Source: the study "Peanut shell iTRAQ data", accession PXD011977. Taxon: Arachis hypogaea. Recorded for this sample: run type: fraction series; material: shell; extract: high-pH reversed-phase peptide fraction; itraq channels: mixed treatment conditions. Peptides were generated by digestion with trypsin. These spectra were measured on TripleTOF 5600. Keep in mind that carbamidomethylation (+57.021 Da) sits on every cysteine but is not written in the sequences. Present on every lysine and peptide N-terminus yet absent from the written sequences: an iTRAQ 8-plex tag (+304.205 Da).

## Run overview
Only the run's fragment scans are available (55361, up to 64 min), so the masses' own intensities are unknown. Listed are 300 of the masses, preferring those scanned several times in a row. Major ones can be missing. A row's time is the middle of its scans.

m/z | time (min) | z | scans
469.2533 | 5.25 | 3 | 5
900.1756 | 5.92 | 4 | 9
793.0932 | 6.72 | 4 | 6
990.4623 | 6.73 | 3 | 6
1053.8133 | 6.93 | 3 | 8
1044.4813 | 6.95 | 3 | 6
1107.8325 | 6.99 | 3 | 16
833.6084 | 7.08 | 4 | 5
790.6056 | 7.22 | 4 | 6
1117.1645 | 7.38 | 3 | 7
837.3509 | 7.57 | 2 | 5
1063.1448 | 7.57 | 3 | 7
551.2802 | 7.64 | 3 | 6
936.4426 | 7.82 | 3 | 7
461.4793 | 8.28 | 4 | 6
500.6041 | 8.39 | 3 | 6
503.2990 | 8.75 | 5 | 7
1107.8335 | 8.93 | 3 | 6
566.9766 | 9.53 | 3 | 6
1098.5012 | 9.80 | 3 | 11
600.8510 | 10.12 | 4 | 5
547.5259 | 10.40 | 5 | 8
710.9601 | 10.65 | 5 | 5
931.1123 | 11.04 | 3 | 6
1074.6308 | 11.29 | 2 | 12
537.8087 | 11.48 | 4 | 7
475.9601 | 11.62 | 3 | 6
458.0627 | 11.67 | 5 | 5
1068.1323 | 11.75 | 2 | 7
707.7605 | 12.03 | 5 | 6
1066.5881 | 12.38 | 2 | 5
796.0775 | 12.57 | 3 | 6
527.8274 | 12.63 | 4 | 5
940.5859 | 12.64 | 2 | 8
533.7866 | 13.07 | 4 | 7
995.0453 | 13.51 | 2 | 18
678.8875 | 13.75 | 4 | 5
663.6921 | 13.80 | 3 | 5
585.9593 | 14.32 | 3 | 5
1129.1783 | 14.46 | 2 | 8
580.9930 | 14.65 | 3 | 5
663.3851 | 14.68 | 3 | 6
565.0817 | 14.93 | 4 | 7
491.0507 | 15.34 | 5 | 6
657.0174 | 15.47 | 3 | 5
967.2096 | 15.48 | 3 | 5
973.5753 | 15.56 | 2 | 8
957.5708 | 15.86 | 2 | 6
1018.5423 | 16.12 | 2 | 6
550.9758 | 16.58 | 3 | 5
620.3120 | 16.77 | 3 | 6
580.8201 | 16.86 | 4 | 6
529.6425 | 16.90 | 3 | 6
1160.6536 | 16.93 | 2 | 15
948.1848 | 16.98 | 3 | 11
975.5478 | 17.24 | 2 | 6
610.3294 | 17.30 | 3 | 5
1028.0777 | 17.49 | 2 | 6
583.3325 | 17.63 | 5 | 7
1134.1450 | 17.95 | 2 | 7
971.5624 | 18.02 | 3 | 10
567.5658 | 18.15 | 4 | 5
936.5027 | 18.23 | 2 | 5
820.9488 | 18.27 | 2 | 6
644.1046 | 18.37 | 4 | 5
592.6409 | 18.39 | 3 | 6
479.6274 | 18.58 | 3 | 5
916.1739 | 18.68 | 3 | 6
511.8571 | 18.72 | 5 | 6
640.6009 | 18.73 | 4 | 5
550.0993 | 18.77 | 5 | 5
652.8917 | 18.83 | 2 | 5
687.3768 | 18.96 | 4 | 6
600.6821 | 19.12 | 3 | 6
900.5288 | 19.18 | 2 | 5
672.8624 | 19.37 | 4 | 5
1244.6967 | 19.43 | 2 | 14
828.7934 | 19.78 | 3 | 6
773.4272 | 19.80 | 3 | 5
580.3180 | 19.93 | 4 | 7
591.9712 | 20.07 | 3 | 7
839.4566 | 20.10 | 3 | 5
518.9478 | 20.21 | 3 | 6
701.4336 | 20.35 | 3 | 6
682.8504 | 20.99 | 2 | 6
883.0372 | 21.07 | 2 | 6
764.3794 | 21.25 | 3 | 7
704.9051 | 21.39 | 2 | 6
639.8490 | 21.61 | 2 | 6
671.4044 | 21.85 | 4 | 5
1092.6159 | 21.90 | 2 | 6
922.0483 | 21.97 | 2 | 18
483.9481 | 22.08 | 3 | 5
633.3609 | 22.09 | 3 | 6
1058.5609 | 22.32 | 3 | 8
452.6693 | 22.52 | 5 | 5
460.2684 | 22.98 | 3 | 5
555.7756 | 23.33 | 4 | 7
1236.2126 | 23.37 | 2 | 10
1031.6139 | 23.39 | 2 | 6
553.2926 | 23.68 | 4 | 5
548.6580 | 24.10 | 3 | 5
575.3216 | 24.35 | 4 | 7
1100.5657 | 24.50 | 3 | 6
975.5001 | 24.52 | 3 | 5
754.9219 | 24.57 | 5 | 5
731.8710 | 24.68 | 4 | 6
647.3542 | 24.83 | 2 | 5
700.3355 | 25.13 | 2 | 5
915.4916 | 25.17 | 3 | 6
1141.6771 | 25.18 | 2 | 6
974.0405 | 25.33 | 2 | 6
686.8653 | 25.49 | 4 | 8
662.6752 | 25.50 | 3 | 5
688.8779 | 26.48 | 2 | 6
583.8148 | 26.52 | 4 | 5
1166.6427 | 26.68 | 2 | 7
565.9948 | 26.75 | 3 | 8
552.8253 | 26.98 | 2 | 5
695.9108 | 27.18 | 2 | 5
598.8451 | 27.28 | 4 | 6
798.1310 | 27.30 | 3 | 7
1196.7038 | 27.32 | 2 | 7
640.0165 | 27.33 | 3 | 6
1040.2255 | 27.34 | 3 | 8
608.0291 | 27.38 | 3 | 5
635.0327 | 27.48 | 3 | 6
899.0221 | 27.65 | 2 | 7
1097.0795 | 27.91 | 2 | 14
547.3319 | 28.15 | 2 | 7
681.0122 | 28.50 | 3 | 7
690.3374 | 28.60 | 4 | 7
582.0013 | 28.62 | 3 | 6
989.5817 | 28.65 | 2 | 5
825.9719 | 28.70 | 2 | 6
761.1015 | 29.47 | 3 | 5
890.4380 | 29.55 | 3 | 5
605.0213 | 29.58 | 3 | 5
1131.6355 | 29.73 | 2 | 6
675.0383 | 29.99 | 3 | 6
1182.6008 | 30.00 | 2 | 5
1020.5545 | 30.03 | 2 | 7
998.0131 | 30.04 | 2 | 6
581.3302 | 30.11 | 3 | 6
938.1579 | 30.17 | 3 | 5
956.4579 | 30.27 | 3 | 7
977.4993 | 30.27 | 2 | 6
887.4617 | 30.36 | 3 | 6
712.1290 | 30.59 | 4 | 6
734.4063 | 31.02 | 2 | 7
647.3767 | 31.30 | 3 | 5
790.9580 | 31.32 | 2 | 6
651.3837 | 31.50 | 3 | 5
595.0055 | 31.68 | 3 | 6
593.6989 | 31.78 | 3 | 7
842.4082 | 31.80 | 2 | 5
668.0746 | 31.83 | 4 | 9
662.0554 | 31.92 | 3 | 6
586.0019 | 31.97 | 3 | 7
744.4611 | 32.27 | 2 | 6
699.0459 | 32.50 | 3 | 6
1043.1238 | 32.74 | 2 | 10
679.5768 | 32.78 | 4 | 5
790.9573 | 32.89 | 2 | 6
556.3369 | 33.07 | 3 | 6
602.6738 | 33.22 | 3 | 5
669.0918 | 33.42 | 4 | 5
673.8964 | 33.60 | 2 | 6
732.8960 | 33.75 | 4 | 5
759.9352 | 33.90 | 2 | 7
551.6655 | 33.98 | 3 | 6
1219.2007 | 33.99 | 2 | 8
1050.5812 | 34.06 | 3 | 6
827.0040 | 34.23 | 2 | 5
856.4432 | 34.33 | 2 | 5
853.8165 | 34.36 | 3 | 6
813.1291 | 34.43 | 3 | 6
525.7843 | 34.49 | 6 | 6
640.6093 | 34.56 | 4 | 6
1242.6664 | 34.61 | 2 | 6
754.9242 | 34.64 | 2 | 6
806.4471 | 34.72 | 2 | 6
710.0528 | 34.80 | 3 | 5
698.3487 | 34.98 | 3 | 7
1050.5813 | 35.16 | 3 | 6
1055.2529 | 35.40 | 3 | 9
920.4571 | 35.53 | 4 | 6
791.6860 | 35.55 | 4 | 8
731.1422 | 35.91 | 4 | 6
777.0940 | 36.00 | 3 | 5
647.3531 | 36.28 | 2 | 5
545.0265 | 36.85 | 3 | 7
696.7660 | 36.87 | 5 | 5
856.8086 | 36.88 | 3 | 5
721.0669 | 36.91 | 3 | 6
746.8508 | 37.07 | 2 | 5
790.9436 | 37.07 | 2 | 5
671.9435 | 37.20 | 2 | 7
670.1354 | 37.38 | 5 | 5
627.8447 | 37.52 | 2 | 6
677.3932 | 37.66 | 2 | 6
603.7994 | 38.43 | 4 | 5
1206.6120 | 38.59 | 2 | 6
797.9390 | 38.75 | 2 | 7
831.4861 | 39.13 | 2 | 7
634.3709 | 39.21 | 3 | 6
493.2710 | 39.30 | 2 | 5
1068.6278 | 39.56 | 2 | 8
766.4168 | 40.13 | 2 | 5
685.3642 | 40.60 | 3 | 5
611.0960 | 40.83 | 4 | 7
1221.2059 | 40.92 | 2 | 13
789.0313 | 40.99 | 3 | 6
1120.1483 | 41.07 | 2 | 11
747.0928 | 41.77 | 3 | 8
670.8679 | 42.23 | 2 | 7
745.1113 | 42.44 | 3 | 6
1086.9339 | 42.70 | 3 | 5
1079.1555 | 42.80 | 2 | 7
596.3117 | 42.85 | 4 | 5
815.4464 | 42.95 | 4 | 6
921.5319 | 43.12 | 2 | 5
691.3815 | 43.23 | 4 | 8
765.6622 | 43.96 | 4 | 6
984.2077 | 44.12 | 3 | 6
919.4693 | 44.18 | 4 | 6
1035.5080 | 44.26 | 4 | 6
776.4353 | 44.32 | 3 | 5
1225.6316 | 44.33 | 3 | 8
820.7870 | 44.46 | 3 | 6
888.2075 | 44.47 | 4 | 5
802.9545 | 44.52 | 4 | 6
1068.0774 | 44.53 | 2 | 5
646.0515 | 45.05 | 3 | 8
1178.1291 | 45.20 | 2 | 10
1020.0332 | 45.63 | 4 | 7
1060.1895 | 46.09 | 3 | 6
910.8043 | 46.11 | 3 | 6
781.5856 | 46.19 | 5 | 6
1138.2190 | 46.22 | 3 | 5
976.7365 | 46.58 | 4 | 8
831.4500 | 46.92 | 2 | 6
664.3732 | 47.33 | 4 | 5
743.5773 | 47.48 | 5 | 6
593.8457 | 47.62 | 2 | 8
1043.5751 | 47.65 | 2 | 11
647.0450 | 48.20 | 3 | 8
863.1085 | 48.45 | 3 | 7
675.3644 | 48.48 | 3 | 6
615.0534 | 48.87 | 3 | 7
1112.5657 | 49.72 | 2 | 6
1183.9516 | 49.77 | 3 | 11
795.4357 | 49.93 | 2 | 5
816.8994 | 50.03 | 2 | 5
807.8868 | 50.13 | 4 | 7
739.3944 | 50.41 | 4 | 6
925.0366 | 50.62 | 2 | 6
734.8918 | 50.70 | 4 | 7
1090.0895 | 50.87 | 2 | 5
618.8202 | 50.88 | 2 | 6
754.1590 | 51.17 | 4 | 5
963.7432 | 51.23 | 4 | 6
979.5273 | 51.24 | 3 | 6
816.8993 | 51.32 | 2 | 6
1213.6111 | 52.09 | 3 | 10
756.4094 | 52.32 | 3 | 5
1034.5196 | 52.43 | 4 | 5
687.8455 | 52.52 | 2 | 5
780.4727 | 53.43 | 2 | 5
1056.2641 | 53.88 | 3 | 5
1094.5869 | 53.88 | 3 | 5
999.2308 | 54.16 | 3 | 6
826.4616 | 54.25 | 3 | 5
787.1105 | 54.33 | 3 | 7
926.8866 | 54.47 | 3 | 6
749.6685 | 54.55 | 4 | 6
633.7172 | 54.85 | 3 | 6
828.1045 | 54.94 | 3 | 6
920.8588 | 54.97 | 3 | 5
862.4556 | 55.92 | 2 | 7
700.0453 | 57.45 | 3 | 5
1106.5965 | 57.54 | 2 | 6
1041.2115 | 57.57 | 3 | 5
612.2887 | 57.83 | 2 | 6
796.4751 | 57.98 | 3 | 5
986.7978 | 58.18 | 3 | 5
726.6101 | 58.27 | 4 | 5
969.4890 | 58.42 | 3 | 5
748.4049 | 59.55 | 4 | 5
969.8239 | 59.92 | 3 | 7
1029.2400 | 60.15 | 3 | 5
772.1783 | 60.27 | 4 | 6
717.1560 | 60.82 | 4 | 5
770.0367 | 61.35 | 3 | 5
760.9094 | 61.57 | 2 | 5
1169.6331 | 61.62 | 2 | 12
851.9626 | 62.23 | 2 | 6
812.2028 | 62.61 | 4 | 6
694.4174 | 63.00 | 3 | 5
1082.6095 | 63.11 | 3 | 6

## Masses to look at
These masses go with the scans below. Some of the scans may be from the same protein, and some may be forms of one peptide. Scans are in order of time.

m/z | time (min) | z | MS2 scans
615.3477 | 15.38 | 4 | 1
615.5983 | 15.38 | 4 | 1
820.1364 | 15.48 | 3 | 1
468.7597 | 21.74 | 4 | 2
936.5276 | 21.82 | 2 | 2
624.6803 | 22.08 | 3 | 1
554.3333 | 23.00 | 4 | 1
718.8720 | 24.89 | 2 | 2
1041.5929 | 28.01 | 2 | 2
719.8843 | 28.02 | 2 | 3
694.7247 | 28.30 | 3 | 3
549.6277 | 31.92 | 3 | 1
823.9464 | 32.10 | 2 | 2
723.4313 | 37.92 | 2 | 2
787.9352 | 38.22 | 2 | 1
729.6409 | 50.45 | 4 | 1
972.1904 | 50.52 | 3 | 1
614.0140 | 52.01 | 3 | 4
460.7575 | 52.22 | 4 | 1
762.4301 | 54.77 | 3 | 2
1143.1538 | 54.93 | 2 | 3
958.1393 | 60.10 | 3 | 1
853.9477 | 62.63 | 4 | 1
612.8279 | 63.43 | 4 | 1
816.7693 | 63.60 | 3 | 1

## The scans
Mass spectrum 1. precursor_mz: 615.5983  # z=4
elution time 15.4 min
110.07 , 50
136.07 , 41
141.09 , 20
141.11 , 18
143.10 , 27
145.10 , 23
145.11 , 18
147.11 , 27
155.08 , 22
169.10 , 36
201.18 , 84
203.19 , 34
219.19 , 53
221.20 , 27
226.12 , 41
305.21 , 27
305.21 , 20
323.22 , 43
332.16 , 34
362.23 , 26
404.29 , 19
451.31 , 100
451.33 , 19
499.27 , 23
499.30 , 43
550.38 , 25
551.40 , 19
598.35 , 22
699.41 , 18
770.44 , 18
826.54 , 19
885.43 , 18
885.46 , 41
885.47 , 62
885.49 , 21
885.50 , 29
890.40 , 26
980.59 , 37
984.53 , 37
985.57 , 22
Proposed peptides:
- GHVTADVPQPGTPAYIVK isolated at M+1 85%
- GHVTADVPQ[+0.9840]PGTPAYIVK 15%
The extra dalton could be deamidation or an isotope peak.
Labelled peaks (first sequence): y1 (451.31), y2 (550.38), y4 (826.54), b1 (362.23), b2 (499.30), b3 (598.35), b4 (699.41), b5 (770.44), b6 (885.47), b7 (984.53), immonium H (110.07), immonium Y (136.07), whole tag (305.21)

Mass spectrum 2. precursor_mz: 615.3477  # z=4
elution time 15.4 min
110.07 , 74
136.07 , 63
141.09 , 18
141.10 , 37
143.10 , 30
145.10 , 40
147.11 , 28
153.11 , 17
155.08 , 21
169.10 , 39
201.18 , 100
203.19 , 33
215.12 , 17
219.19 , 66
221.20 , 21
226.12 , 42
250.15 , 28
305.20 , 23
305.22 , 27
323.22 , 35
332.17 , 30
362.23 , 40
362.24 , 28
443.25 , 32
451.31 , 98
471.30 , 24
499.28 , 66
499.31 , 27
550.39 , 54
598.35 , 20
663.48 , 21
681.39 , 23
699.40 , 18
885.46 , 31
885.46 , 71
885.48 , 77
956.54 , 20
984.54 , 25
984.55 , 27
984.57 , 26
Proposed peptides:
- GHVTADVPQPGTPAYIVK 90%
Labelled peaks: y1 (451.31), y2 (550.39), y3 (663.48), b2^2 (250.15), b3 (598.35), b4 (699.40), b6 (885.48), b7 (984.54), b4-H2O (681.39), a2 (471.30), a7 (956.54), immonium H (110.07), immonium Y (136.07)

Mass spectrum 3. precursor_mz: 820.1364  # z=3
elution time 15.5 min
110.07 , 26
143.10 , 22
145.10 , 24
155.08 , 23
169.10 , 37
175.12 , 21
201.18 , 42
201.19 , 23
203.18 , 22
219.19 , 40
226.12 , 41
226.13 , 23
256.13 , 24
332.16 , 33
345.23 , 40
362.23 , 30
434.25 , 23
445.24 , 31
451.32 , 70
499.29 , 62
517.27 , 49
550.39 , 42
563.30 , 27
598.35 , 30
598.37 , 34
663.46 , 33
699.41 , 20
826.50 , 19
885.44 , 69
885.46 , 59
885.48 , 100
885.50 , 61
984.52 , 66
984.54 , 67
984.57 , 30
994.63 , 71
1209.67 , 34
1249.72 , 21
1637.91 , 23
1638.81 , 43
Same neutral mass as scan 2, at another charge and at about the same time. Recurring here: that scan's b4, b6, b7, y1 and y2.
Proposed peptides:
- GHVTADVPQPGTPAYIVK 99%
Labelled peaks: y1 (451.32), y2 (550.39), y6 (994.63), b1 (362.23), b2 (499.29), b3 (598.37), b4 (699.41), b6 (885.48), b7 (984.54), b9 (1209.67), int(PGT) (256.13), int(PAY) (332.16), int(PAYI) (445.24), immonium H (110.07)

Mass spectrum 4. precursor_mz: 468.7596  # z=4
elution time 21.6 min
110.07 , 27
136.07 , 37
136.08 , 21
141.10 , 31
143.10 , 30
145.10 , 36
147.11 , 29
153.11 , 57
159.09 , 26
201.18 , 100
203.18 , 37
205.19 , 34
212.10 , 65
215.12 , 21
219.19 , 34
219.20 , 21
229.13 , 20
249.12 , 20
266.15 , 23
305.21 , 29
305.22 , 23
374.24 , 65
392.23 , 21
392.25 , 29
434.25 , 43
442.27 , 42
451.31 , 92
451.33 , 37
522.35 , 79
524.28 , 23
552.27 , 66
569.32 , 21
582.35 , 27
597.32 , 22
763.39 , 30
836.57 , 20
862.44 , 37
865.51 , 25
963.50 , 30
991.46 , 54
Proposed peptides:
- SCPNVEFIVAK 99%
Labelled peaks: y1 (451.31), y2 (522.35), b1 (392.25), b2 (552.27), b4 (763.39), b5 (862.44), b6 (991.46), a2 (524.28)

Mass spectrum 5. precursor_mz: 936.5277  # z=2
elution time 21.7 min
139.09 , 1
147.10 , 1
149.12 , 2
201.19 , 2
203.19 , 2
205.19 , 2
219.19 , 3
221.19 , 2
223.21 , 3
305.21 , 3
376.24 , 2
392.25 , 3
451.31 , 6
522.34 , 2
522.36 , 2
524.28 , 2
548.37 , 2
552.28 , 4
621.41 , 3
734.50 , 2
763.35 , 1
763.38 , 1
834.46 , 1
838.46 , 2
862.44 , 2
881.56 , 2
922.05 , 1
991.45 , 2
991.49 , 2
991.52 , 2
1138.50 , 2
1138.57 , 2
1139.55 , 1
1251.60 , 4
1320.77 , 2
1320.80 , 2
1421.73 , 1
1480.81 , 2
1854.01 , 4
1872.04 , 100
The same neutral mass as scan 4, at another charge and at about the same time. The peaks in common include that scan's b1, b2, b4, b5, y1 and y2.
Proposed peptides:
- SCPNVEFIVAK 99%
Labelled peaks: y1 (451.31), y2 (522.36), y3 (621.41), y4 (734.50), y9 (1320.77), y10 (1480.81), b1 (392.25), b2 (552.28), b4 (763.38), b5 (862.44), b6 (991.49), b7 (1138.57), b10 (1421.73), a2 (524.28)

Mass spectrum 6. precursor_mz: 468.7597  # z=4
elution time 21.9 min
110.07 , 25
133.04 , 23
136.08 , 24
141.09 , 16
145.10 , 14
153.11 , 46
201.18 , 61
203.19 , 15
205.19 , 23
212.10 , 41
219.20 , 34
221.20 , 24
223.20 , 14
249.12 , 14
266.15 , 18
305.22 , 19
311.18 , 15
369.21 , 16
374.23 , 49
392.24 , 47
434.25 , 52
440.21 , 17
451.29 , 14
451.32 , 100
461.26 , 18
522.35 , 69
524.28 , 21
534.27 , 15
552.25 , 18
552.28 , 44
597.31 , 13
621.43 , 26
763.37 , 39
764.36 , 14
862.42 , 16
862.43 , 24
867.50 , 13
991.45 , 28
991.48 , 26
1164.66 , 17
The same precursor as scan 4 and at about the same time. Shared peaks include that scan's b2, b4, b5, b6, y1 and y2.
Proposed peptides:
- SCPNVEFIVAK 99%
Labelled peaks: y1 (451.32), y2 (522.35), y3 (621.43), b1 (392.24), b2 (552.28), b4 (763.37), b5 (862.43), b6 (991.48), b2-H2O (534.27), a2 (524.28), int(PNVE) (440.21), immonium C(cam) (133.04)

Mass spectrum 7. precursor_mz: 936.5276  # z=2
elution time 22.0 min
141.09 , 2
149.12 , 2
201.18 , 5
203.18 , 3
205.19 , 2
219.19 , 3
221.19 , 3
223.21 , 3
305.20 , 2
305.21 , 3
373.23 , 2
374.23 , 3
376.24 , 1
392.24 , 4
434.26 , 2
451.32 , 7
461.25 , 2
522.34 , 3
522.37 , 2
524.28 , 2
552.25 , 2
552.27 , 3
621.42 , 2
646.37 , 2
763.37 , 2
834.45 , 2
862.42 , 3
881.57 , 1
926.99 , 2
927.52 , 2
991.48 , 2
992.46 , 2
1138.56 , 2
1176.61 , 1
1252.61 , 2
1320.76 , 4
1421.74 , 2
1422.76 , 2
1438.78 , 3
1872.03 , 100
Same precursor as scan 5 and at about the same time. Recurring here: scan 5's b2, b4, b6, b7, b10, y1, y3 and y9.
Proposed peptides:
- SCPNVEFIVAK 99%
Labelled peaks: y1 (451.32), y3 (621.42), y5 (881.57), y9 (1320.76), b1 (392.24), b2 (552.27), b4 (763.37), b6 (991.48), b7 (1138.56), b10 (1421.74), a2 (524.28), parent-H2O^2 (927.52), parent (1872.03), whole tag (305.21)

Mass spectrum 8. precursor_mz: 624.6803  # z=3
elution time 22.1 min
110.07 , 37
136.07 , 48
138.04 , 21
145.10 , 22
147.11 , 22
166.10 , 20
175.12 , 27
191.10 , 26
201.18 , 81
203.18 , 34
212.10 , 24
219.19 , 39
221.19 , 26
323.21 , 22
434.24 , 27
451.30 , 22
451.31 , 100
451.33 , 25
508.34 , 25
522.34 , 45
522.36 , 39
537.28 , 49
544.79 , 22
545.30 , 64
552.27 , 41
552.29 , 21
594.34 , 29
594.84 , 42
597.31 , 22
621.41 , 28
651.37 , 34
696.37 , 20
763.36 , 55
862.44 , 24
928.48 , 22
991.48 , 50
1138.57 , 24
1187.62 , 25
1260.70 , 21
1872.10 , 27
Same neutral mass as scan 6, in a different charge state and at about the same time. Recurring here: scan 6's b2, b4, b5, b6 and y1.
Proposed peptides:
- SCPNVEFIVAK 99%
Labelled peaks: y1 (451.31), y2 (522.36), y3 (621.41), b2 (552.27), b4 (763.36), b5 (862.44), b6 (991.48), b7 (1138.57)

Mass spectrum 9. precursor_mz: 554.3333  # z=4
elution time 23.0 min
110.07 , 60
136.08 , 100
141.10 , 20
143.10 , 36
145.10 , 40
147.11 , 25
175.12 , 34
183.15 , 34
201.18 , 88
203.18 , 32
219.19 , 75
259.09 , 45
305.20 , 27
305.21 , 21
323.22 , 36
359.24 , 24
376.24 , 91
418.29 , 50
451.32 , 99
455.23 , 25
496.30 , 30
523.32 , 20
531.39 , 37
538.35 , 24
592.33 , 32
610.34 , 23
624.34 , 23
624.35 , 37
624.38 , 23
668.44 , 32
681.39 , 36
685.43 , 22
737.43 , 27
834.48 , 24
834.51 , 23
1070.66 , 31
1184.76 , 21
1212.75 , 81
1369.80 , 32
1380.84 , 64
Proposed peptides:
- SIVLRPLEPAPIQHLAR 90%
Labelled peaks: y1 (175.12), y3 (359.24), y4 (496.30), y5 (624.35), y6 (737.43), y7 (834.48), b8 (1212.75), b10 (1380.84), a8 (1184.76), immonium H (110.07), whole tag (305.21)

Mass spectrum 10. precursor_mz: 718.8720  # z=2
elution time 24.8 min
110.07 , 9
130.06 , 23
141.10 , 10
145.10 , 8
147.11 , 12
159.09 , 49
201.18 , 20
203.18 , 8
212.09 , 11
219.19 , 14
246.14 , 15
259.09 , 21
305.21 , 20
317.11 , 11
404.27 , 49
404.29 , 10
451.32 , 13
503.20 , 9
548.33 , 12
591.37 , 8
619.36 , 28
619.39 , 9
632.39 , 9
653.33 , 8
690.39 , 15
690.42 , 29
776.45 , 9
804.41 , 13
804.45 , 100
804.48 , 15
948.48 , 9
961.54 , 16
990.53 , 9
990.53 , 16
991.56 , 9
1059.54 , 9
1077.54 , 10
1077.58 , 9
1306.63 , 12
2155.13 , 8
Proposed peptides:
- VGSAANWSNNI 99%
Labelled peaks: y2 (246.14), b3 (548.33), b4 (619.36), b5 (690.42), b6 (804.45), b7 (990.53), b8 (1077.58), b8-H2O (1059.54), a4 (591.37), a6 (776.45), immonium W (159.09), whole tag (305.21)

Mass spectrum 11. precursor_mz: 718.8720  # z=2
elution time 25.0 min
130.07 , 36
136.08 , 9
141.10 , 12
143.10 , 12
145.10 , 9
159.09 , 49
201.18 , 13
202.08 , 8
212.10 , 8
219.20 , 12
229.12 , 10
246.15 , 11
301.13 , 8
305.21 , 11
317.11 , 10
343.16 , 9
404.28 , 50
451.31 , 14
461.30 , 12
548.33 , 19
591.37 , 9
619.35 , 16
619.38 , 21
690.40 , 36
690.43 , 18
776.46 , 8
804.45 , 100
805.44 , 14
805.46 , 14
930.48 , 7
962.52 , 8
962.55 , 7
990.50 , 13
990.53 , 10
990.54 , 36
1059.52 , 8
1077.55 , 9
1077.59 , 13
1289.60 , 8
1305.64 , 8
Same precursor as scan 10 and at about the same time. Shared peaks include that scan's b3, b6, b7 and y2.
Proposed peptides:
- VGSAANWSNNI 99%
Labelled peaks: y2 (246.15), b1 (404.28), b2 (461.30), b3 (548.33), b4 (619.38), b5 (690.40), b6 (804.45), b7 (990.53), b8 (1077.55), b10 (1305.64), y3-NH3 (343.16), a6 (776.46), int(SN) (202.08), immonium W (159.09)

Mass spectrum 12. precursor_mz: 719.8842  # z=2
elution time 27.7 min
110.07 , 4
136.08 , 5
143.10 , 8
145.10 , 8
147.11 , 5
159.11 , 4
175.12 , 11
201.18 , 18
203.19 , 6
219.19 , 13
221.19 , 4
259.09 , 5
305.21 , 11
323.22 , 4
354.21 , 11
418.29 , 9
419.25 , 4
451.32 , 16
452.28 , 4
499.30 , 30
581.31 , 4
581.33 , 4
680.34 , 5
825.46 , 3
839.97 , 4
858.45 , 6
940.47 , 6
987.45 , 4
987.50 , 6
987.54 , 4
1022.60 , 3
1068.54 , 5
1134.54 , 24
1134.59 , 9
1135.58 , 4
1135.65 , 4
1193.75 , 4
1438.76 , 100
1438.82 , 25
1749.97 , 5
Proposed peptides:
- FELMDGAPVR 99%
Labelled peaks: y1 (175.12), y5 (499.30), y8 (858.45), y9 (987.50), b1 (452.28), b2 (581.33), b4 (825.46), b5 (940.47), b7 (1068.54), y3-NH3 (354.21), parent (1438.76), whole tag (305.21)

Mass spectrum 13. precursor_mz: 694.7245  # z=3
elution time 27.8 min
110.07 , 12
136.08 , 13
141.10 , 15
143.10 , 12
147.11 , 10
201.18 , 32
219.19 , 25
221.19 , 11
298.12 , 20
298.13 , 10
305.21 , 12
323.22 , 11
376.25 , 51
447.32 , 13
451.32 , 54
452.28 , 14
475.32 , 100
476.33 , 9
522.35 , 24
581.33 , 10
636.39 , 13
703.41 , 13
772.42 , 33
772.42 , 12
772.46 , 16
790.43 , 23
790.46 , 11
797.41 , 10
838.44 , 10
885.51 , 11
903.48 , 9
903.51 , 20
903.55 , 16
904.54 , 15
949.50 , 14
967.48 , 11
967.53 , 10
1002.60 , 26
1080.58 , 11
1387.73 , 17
Proposed peptides:
- AVPMSLVLEDSNAK 99%
Labelled peaks: y1 (451.32), y2 (522.35), y3 (636.39), y5 (838.44), y6 (967.48), y7 (1080.58), b1 (376.25), b2 (475.32), b4 (703.41), b5 (790.46), b6 (903.51), b7 (1002.60), y6-H2O (949.50), y8-H2O^2 (581.33), b5-H2O (772.42), b6-H2O (885.51), a2 (447.32)

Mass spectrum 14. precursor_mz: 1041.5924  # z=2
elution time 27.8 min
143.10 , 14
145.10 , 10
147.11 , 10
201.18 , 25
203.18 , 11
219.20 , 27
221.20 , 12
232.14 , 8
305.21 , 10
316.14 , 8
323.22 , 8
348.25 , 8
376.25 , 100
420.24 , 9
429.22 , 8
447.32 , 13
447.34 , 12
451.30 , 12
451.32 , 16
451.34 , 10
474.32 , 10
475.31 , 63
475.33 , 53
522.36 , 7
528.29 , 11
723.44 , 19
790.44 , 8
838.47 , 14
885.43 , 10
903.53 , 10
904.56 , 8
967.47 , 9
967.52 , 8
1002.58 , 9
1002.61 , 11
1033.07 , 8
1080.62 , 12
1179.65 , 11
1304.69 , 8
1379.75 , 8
Same neutral mass as scan 13, in a different charge state and at about the same time. Recurring here: scan 13's b1, b2, b5, b6, b7, y1 and y2.
Proposed peptides:
- AVPMSLVLEDSNAK 99%
Labelled peaks: y1 (451.32), y2 (522.36), y4 (723.44), y5 (838.47), y8 (1179.65), y10 (1379.75), b1 (376.25), b2 (475.31), b5 (790.44), b6 (903.53), b7 (1002.61), a1 (348.25), a2 (447.32), parent-NH3^2 (1033.07), int(PMSL) (429.22), int(PMSLV) (528.29)

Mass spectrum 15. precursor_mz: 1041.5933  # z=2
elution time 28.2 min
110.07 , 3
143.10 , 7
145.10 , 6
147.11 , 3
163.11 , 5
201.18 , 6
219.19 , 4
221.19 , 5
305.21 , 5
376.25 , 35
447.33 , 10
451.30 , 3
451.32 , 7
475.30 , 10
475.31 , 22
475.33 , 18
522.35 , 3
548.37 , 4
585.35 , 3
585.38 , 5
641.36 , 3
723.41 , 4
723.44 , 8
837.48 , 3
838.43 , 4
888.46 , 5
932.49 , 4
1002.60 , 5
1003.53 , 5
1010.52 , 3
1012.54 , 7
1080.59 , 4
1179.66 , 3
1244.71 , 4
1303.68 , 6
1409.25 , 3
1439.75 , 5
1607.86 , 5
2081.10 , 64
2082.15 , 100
Same precursor as scan 14 and at about the same time. Shared peaks include that scan's b1, b2, b7, y1, y2, y4 and y8.
Proposed peptides:
- AVPMSLVLEDSNAK 99%
Labelled peaks: y1 (451.32), y2 (522.35), y4 (723.44), y7 (1080.59), y8 (1179.66), y12 (1607.86), b1 (376.25), b2 (475.31), b7 (1002.60), b9 (1244.71), a2 (447.33)

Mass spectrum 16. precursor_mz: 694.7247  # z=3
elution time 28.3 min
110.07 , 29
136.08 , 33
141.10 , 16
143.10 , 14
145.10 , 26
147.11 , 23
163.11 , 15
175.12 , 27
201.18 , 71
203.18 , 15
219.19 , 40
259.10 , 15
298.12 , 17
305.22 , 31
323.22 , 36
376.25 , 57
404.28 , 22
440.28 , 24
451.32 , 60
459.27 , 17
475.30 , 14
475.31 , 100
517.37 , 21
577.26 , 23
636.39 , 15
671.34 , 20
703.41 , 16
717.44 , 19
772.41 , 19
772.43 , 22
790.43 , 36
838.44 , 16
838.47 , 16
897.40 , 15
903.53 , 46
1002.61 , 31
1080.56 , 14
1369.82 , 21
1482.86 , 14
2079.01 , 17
The same precursor as scan 13. Shared peaks include that scan's b1, b2, b4, b6, b7, y1 and y3.
Proposed peptides:
- AVPMSLVLEDSNAK 99%
Labelled peaks: y1 (451.32), y3 (636.39), y5 (838.47), b1 (376.25), b2 (475.31), b4 (703.41), b5 (790.43), b6 (903.53), b7 (1002.61), b5-H2O (772.43)

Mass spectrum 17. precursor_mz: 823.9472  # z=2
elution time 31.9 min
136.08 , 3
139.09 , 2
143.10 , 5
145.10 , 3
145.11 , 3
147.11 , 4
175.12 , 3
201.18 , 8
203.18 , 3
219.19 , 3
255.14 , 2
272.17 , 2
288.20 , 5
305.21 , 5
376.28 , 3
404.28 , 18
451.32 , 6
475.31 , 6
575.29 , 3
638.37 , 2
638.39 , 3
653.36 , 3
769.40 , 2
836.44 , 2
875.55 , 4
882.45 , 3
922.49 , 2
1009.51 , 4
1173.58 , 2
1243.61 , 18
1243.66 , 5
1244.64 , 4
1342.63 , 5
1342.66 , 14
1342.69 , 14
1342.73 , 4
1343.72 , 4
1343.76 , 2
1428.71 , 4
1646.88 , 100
Proposed peptides:
- VAYSSFLMATPR 99%
Labelled peaks: y1 (175.12), y2 (272.17), y5 (575.29), y8 (922.49), y9 (1009.51), y11 (1243.61), b1 (404.28), b2 (475.31), b3 (638.39), y2-NH3 (255.14), a1 (376.28), parent (1646.88), immonium Y (136.08)

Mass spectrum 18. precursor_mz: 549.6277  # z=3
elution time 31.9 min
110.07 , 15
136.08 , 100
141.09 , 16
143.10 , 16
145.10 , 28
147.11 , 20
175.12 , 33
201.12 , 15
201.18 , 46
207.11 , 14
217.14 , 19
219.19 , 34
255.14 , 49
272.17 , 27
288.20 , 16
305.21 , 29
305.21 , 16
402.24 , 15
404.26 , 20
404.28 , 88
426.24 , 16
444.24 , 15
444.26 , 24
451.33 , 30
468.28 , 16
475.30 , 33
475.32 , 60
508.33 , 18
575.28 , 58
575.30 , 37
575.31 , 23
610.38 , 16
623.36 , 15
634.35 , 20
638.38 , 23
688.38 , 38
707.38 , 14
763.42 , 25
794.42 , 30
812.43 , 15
Same neutral mass as scan 17, in a different charge state and at about the same time. Shared peaks include that scan's b1, y1, y2 and y5.
Proposed peptides:
- VAYSSFLMATPR 99%
Labelled peaks: y1 (175.12), y2 (272.17), y4 (444.26), y5 (575.30), y6 (688.38), b1 (404.28), b2 (475.32), b3 (638.38), b5 (812.43), y2-NH3 (255.14), y4-H2O (426.24), a3 (610.38), immonium Y (136.08), whole tag (305.21)

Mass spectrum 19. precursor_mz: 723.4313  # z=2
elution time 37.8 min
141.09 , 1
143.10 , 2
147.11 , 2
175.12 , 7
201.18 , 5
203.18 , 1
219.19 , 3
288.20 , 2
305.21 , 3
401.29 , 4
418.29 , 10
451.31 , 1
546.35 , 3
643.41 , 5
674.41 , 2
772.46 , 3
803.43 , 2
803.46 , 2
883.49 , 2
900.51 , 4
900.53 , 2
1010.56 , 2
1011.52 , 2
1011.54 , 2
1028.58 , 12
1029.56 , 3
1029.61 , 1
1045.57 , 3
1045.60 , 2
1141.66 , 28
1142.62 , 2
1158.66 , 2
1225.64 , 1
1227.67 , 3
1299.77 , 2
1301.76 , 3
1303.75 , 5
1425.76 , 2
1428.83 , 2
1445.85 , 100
Proposed peptides:
- LQQELELLR 99%
Labelled peaks: y1 (175.12), y2 (288.20), y3 (401.29), y5 (643.41), y6 (772.46), y7 (900.51), y8 (1028.58), b1 (418.29), b2 (546.35), b3 (674.41), b4 (803.46), b6 (1045.60), b7 (1158.66), y7-NH3 (883.49), y8-H2O (1010.56), y8-NH3 (1011.54), b7-NH3 (1141.66), parent (1445.85)

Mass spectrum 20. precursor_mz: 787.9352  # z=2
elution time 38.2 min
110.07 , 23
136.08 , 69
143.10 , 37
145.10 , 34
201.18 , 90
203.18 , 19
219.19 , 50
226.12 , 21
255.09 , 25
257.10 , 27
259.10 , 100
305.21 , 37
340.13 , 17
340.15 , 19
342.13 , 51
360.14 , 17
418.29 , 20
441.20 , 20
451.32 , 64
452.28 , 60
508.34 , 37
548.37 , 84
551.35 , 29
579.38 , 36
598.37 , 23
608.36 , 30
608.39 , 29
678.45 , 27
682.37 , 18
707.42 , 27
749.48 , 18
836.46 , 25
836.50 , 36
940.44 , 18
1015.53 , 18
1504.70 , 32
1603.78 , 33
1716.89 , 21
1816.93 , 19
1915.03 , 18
Proposed peptides: unidentified

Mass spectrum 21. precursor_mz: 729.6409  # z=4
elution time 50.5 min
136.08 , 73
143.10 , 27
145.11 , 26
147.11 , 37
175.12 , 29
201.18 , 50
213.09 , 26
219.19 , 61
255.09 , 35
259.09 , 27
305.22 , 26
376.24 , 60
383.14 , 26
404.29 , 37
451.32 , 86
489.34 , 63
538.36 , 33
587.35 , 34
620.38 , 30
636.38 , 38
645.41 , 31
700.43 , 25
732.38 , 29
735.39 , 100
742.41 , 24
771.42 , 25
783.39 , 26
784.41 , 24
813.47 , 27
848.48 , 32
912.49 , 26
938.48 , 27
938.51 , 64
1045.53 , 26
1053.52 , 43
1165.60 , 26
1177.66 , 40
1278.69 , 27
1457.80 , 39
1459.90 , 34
Proposed peptides:
- ALMDINESPVYVLLNPSINHSQR isolated at M+1 75%
- ALMDIN[+0.9840]ESPVYVLLNPSINHSQR 10%
The extra dalton could be deamidation or an isotope peak.
Labelled peaks (first sequence): y1 (175.12), y8 (938.48), y10 (1165.60), y11 (1278.69), y16^2 (912.49), b2 (489.34), b3 (620.38), b4 (735.39), b5 (848.48), immonium Y (136.08)

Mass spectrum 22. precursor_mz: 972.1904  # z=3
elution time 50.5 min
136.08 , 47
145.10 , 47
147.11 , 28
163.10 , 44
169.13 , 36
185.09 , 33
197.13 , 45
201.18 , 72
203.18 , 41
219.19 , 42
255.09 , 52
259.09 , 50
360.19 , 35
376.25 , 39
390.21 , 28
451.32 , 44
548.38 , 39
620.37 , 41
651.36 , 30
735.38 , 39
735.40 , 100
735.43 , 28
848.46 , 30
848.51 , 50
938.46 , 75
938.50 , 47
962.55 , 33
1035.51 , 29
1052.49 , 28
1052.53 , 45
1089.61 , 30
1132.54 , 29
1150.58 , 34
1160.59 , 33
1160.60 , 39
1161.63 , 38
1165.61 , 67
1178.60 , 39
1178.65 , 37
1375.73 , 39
Proposed peptides:
- ALMDINESPVYVLLNPSINHSQR 90%
Labelled peaks: y3 (390.21), y9 (1052.53), y10 (1165.61), b1 (376.25), b3 (620.37), b4 (735.40), b6 (962.55), b8 (1178.60), y9-NH3 (1035.51), b8-H2O (1160.59), immonium Y (136.08)

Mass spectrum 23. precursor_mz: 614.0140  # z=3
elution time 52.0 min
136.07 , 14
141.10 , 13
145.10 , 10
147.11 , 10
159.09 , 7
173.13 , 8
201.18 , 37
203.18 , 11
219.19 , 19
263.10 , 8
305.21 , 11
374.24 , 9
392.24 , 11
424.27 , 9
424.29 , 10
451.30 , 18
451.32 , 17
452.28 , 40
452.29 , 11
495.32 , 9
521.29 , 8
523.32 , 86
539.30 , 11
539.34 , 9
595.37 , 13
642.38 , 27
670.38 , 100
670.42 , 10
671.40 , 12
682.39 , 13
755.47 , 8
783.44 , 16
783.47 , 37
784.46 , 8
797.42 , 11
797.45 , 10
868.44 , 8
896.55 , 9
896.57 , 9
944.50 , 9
Proposed peptides:
- FAFILFDSGSK 99%
Labelled peaks: y1 (451.32), y3 (595.37), y5 (797.42), y6 (944.50), b1 (452.28), b2 (523.32), b3 (670.38), b4 (783.47), b5 (896.55), a1 (424.29), a2 (495.32), a3 (642.38), a4 (755.47), int(FD) (263.10), whole tag (305.21)

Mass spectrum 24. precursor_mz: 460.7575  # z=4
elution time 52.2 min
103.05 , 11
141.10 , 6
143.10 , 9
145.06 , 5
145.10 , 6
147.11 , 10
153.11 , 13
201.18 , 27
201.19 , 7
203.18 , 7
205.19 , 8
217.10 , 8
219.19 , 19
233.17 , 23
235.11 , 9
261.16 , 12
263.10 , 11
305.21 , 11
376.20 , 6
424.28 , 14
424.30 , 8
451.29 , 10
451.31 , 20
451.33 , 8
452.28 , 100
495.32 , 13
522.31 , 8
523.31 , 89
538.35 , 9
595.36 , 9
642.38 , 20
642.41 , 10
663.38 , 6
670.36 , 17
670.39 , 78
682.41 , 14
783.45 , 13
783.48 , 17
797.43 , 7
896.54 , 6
The same neutral mass as scan 23, in a different charge state and at about the same time. Shared peaks include that scan's b1, b2, b3, b4, b5, y1, y3 and y5.
Proposed peptides:
- FAFILFDSGSK 99%
Labelled peaks: y1 (451.33), y2 (538.35), y3 (595.36), y4 (682.41), y5 (797.43), b1 (452.28), b2 (523.31), b3 (670.39), b4 (783.48), b5 (896.54), a1 (424.28), a2 (495.32), a3 (642.38), int(SG) (145.06), int(FI-CO) (233.17), int(FD-CO) (235.11), int(FI) (261.16), int(FD) (263.10)

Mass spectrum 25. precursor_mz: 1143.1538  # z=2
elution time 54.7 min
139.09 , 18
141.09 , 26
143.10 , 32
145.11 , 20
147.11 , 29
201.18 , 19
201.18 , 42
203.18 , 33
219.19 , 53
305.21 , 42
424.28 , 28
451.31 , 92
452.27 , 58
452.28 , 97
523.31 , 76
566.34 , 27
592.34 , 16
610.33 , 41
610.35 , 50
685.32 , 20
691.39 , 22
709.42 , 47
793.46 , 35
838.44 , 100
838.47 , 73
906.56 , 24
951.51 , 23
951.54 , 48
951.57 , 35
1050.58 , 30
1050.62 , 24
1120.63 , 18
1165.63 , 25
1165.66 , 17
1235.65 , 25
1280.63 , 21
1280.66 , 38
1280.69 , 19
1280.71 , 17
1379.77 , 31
Proposed peptides:
- FASVELVDDVINLDK 99%
Labelled peaks: y1 (451.31), y2 (566.34), y4 (793.46), y5 (906.56), y7 (1120.63), b1 (452.28), b2 (523.31), b3 (610.35), b4 (709.42), b5 (838.47), b6 (951.54), b7 (1050.62), b8 (1165.63), b9 (1280.66), b3-H2O (592.34), a1 (424.28)

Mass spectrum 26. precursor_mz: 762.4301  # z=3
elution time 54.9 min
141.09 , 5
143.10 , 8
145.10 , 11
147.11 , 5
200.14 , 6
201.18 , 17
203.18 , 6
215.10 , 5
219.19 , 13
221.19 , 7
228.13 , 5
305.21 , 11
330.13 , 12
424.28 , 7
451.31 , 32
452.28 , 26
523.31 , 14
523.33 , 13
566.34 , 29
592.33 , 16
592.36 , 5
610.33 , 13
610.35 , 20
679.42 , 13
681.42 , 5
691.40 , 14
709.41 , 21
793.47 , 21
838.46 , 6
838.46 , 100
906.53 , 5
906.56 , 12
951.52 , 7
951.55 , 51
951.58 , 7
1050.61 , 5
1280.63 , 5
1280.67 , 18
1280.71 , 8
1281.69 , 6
The same neutral mass as scan 25, at another charge and at about the same time. The peaks in common include scan 25's b5, b6, b7, b9, y1, y2, y4 and y5.
Proposed peptides:
- FASVELVDDVINLDK 99%
Labelled peaks: y1 (451.31), y2 (566.34), y3 (679.42), y4 (793.47), y5 (906.56), b1 (452.28), b2 (523.33), b3 (610.35), b4 (709.41), b5 (838.46), b6 (951.55), b7 (1050.61), b9 (1280.67), b3-H2O (592.33), b4-H2O (691.40), a1 (424.28), a4 (681.42), int(IN-CO) (200.14), int(VD) (215.10), int(IN) (228.13), whole tag (305.21)

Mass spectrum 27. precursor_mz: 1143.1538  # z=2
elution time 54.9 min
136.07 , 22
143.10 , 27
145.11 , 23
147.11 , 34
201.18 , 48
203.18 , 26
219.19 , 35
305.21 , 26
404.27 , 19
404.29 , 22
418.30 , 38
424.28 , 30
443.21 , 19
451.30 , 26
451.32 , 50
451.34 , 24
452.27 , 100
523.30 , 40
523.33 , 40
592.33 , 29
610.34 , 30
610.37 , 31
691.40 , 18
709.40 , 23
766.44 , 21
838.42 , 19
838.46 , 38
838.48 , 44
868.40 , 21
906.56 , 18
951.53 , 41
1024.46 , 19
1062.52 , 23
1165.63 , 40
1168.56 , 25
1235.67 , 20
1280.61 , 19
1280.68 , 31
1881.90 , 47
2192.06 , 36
Same precursor as scan 25 and at about the same time. The peaks in common include that scan's b1, b3, b5, b6, b8, b9, y1 and y5.
Proposed peptides:
- FASVELVDDVINLDK 99%
Labelled peaks: y1 (451.32), y5 (906.56), y8 (1235.67), y12^2 (838.48), b1 (452.27), b3 (610.34), b5 (838.46), b6 (951.53), b8 (1165.63), b9 (1280.68), b3-H2O (592.33), b4-H2O (691.40), a1 (424.28), int(LVDD) (443.21)

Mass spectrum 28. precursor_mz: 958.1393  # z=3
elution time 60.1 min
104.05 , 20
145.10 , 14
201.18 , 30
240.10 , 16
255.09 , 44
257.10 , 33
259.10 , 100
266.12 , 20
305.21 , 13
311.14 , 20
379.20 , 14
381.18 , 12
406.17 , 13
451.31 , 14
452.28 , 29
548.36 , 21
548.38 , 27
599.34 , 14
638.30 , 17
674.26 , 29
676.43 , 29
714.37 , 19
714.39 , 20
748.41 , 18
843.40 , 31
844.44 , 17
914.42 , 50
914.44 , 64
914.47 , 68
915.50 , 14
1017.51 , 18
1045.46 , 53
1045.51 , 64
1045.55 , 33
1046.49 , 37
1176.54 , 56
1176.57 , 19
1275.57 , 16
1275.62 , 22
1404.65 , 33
Proposed peptides:
- FFDEAMMVELAQQAAVLHQQMM 90%
Labelled peaks: y5 (674.26), y16^2 (914.44), b1 (452.28), b2 (599.34), b3 (714.37), b4 (843.40), b5 (914.47), b6 (1045.51), b7 (1176.54), b8 (1275.62), b9 (1404.65), a6 (1017.51), immonium M (104.05), whole tag (305.21)

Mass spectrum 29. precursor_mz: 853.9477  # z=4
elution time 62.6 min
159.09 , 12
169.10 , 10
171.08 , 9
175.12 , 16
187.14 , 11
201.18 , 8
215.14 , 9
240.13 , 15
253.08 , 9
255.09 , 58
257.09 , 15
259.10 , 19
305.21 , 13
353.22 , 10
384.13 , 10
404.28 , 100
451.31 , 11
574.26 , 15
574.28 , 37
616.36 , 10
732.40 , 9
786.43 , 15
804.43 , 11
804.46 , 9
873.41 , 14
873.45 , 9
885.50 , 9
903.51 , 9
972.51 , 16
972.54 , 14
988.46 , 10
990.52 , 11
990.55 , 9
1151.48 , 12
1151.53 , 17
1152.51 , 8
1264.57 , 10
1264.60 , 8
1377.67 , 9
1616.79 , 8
Proposed peptides:
- VPDSTVSIFTIGSTSPAALLYDALDHFDR 90%
Labelled peaks: y1 (175.12), y4 (574.28), y7 (873.41), y8 (988.46), y9 (1151.53), y10 (1264.60), y11 (1377.67), y14 (1616.79), b1 (404.28), b3 (616.36), b5 (804.43), b6 (903.51), b7 (990.55), b5-H2O (786.43), b6-H2O (885.50), b7-H2O (972.54), int(PA) (169.10), int(TI-CO) (187.14), int(TI) (215.14), int(PAA) (240.13), int(PAAL) (353.22), whole tag (305.21)

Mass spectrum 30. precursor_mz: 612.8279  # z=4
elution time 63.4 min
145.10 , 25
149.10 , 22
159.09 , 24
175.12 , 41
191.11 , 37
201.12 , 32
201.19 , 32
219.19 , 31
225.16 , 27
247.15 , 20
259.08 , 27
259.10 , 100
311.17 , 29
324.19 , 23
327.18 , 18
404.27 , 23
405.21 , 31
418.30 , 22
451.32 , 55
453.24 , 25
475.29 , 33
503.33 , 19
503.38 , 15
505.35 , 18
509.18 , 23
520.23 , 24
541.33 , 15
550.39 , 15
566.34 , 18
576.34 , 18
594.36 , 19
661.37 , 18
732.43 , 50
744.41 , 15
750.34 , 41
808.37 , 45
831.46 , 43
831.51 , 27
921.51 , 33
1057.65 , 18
Proposed peptides:
- LADGAVLIVDAAEGVMVN[+0.9840]TER 85%
Labelled peaks: y1 (175.12), y3 (405.21), y4 (520.23), y6 (750.34), b1 (418.30), b5 (732.43), b8 (1057.65)

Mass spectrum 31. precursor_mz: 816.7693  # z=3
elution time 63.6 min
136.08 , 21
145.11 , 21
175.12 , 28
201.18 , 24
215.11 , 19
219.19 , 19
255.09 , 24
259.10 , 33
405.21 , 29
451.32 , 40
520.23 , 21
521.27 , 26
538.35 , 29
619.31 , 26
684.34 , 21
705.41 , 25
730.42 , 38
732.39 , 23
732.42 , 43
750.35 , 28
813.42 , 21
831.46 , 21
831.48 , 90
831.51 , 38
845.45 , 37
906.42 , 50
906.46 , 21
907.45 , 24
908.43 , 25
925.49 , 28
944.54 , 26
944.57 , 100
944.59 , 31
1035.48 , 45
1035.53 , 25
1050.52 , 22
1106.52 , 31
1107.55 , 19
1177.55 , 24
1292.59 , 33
The same neutral mass as scan 30, in a different charge state and at about the same time. The peaks in common include scan 30's b5, y1, y3, y4 and y6.
Proposed peptides:
- LADGAVLIVDAAEGVMVN[+0.9840]TER 98%
Labelled peaks: y1 (175.12), y3 (405.21), y4 (520.23), y5 (619.31), y6 (750.35), y9 (1035.48), y10 (1106.52), y11 (1177.55), y12 (1292.59), b5 (732.42), b6 (831.48), b7 (944.57)

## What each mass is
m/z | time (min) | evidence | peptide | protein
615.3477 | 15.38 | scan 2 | GHVTADVPQPGTPAYIVK | SNU114 homolog (A0A445EN56)
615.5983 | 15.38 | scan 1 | GHVTADVPQPGTPAYIVK isolated at M+1 | SNU114 homolog (A0A445EN56)
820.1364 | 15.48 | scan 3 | GHVTADVPQPGTPAYIVK | SNU114 homolog (A0A445EN56)
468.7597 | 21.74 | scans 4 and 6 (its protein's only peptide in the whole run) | SCPNVEFIVAK | Peroxidase (A0A444WUN0) (rests on one peptide)
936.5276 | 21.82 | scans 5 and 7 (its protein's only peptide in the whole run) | SCPNVEFIVAK | Peroxidase (A0A444WUN0) (rests on one peptide)
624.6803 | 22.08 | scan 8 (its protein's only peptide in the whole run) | SCPNVEFIVAK | Peroxidase (A0A444WUN0) (rests on one peptide)
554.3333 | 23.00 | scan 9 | SIVLRPLEPAPIQHLAR | SNU114 homolog (A0A445EN56)
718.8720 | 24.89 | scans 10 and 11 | VGSAANWSNNI | Stem-specific protein (A0A444XX06)
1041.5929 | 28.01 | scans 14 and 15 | AVPMSLVLEDSNAK | SNU114 homolog (A0A445EN56)
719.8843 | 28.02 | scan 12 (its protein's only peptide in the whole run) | FELMDGAPVR | Vacuolar protein sorting-associated protein (A0A445BPN8) (rests on one peptide)
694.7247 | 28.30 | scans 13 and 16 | AVPMSLVLEDSNAK | SNU114 homolog (A0A445EN56)
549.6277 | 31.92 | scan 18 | VAYSSFLMATPR | SNU114 homolog (A0A445EN56)
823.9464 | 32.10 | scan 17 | VAYSSFLMATPR | SNU114 homolog (A0A445EN56)
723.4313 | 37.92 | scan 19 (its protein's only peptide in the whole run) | LQQELELLR | MSP domain-containing protein (A0A445ALD8) (rests on one peptide)
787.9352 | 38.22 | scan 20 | unknown | -
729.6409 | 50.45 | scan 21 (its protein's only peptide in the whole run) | ALMDINESPVYVLLNPSINHSQR isolated at M+1 (uncertain) | COP9 signalosome complex subunit 6 (A0A444XBF1) (rests on one peptide)
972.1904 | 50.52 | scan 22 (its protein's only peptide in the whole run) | ALMDINESPVYVLLNPSINHSQR | COP9 signalosome complex subunit 6 (A0A444XBF1) (rests on one peptide)
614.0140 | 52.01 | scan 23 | FAFILFDSGSK | Stem-specific protein (A0A444XX06)
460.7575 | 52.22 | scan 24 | FAFILFDSGSK | Stem-specific protein (A0A444XX06)
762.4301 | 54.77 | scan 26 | FASVELVDDVINLDK | serine--tRNA ligase (A0A445CNK2)
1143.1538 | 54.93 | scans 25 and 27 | FASVELVDDVINLDK | serine--tRNA ligase (A0A445CNK2)
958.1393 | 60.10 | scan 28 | FFDEAMMVELAQQAAVLHQQMM | SNU114 homolog (A0A445EN56)
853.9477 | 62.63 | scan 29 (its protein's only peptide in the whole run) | VPDSTVSIFTIGSTSPAALLYDALDHFDR | Protein VACUOLELESS1 (A0A444WZQ0) (rests on one peptide)
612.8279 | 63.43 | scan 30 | LADGAVLIVDAAEGVMVN[+0.9840]TER | SNU114 homolog (A0A445EN56)
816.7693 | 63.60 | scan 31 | LADGAVLIVDAAEGVMVN[+0.9840]TER | SNU114 homolog (A0A445EN56)

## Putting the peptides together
- Scans 1, 2, 3, 9, 13, 14, 15, 16, 17, 18, 28, 30 and 31: 6 peptides of SNU114 homolog (Ahy_A01g001309, A0A445EN56). These scans cover residues 204-217, 242-262, 839-850, 879-896, 939-955 and 976-997 of its 997 residues.
- Scans 10, 11, 23 and 24: 2 peptides of Stem-specific protein (Ahy_B09g100169, A0A444XX06). These scans cover residues 131-141 and 239-249 of its 249 residues.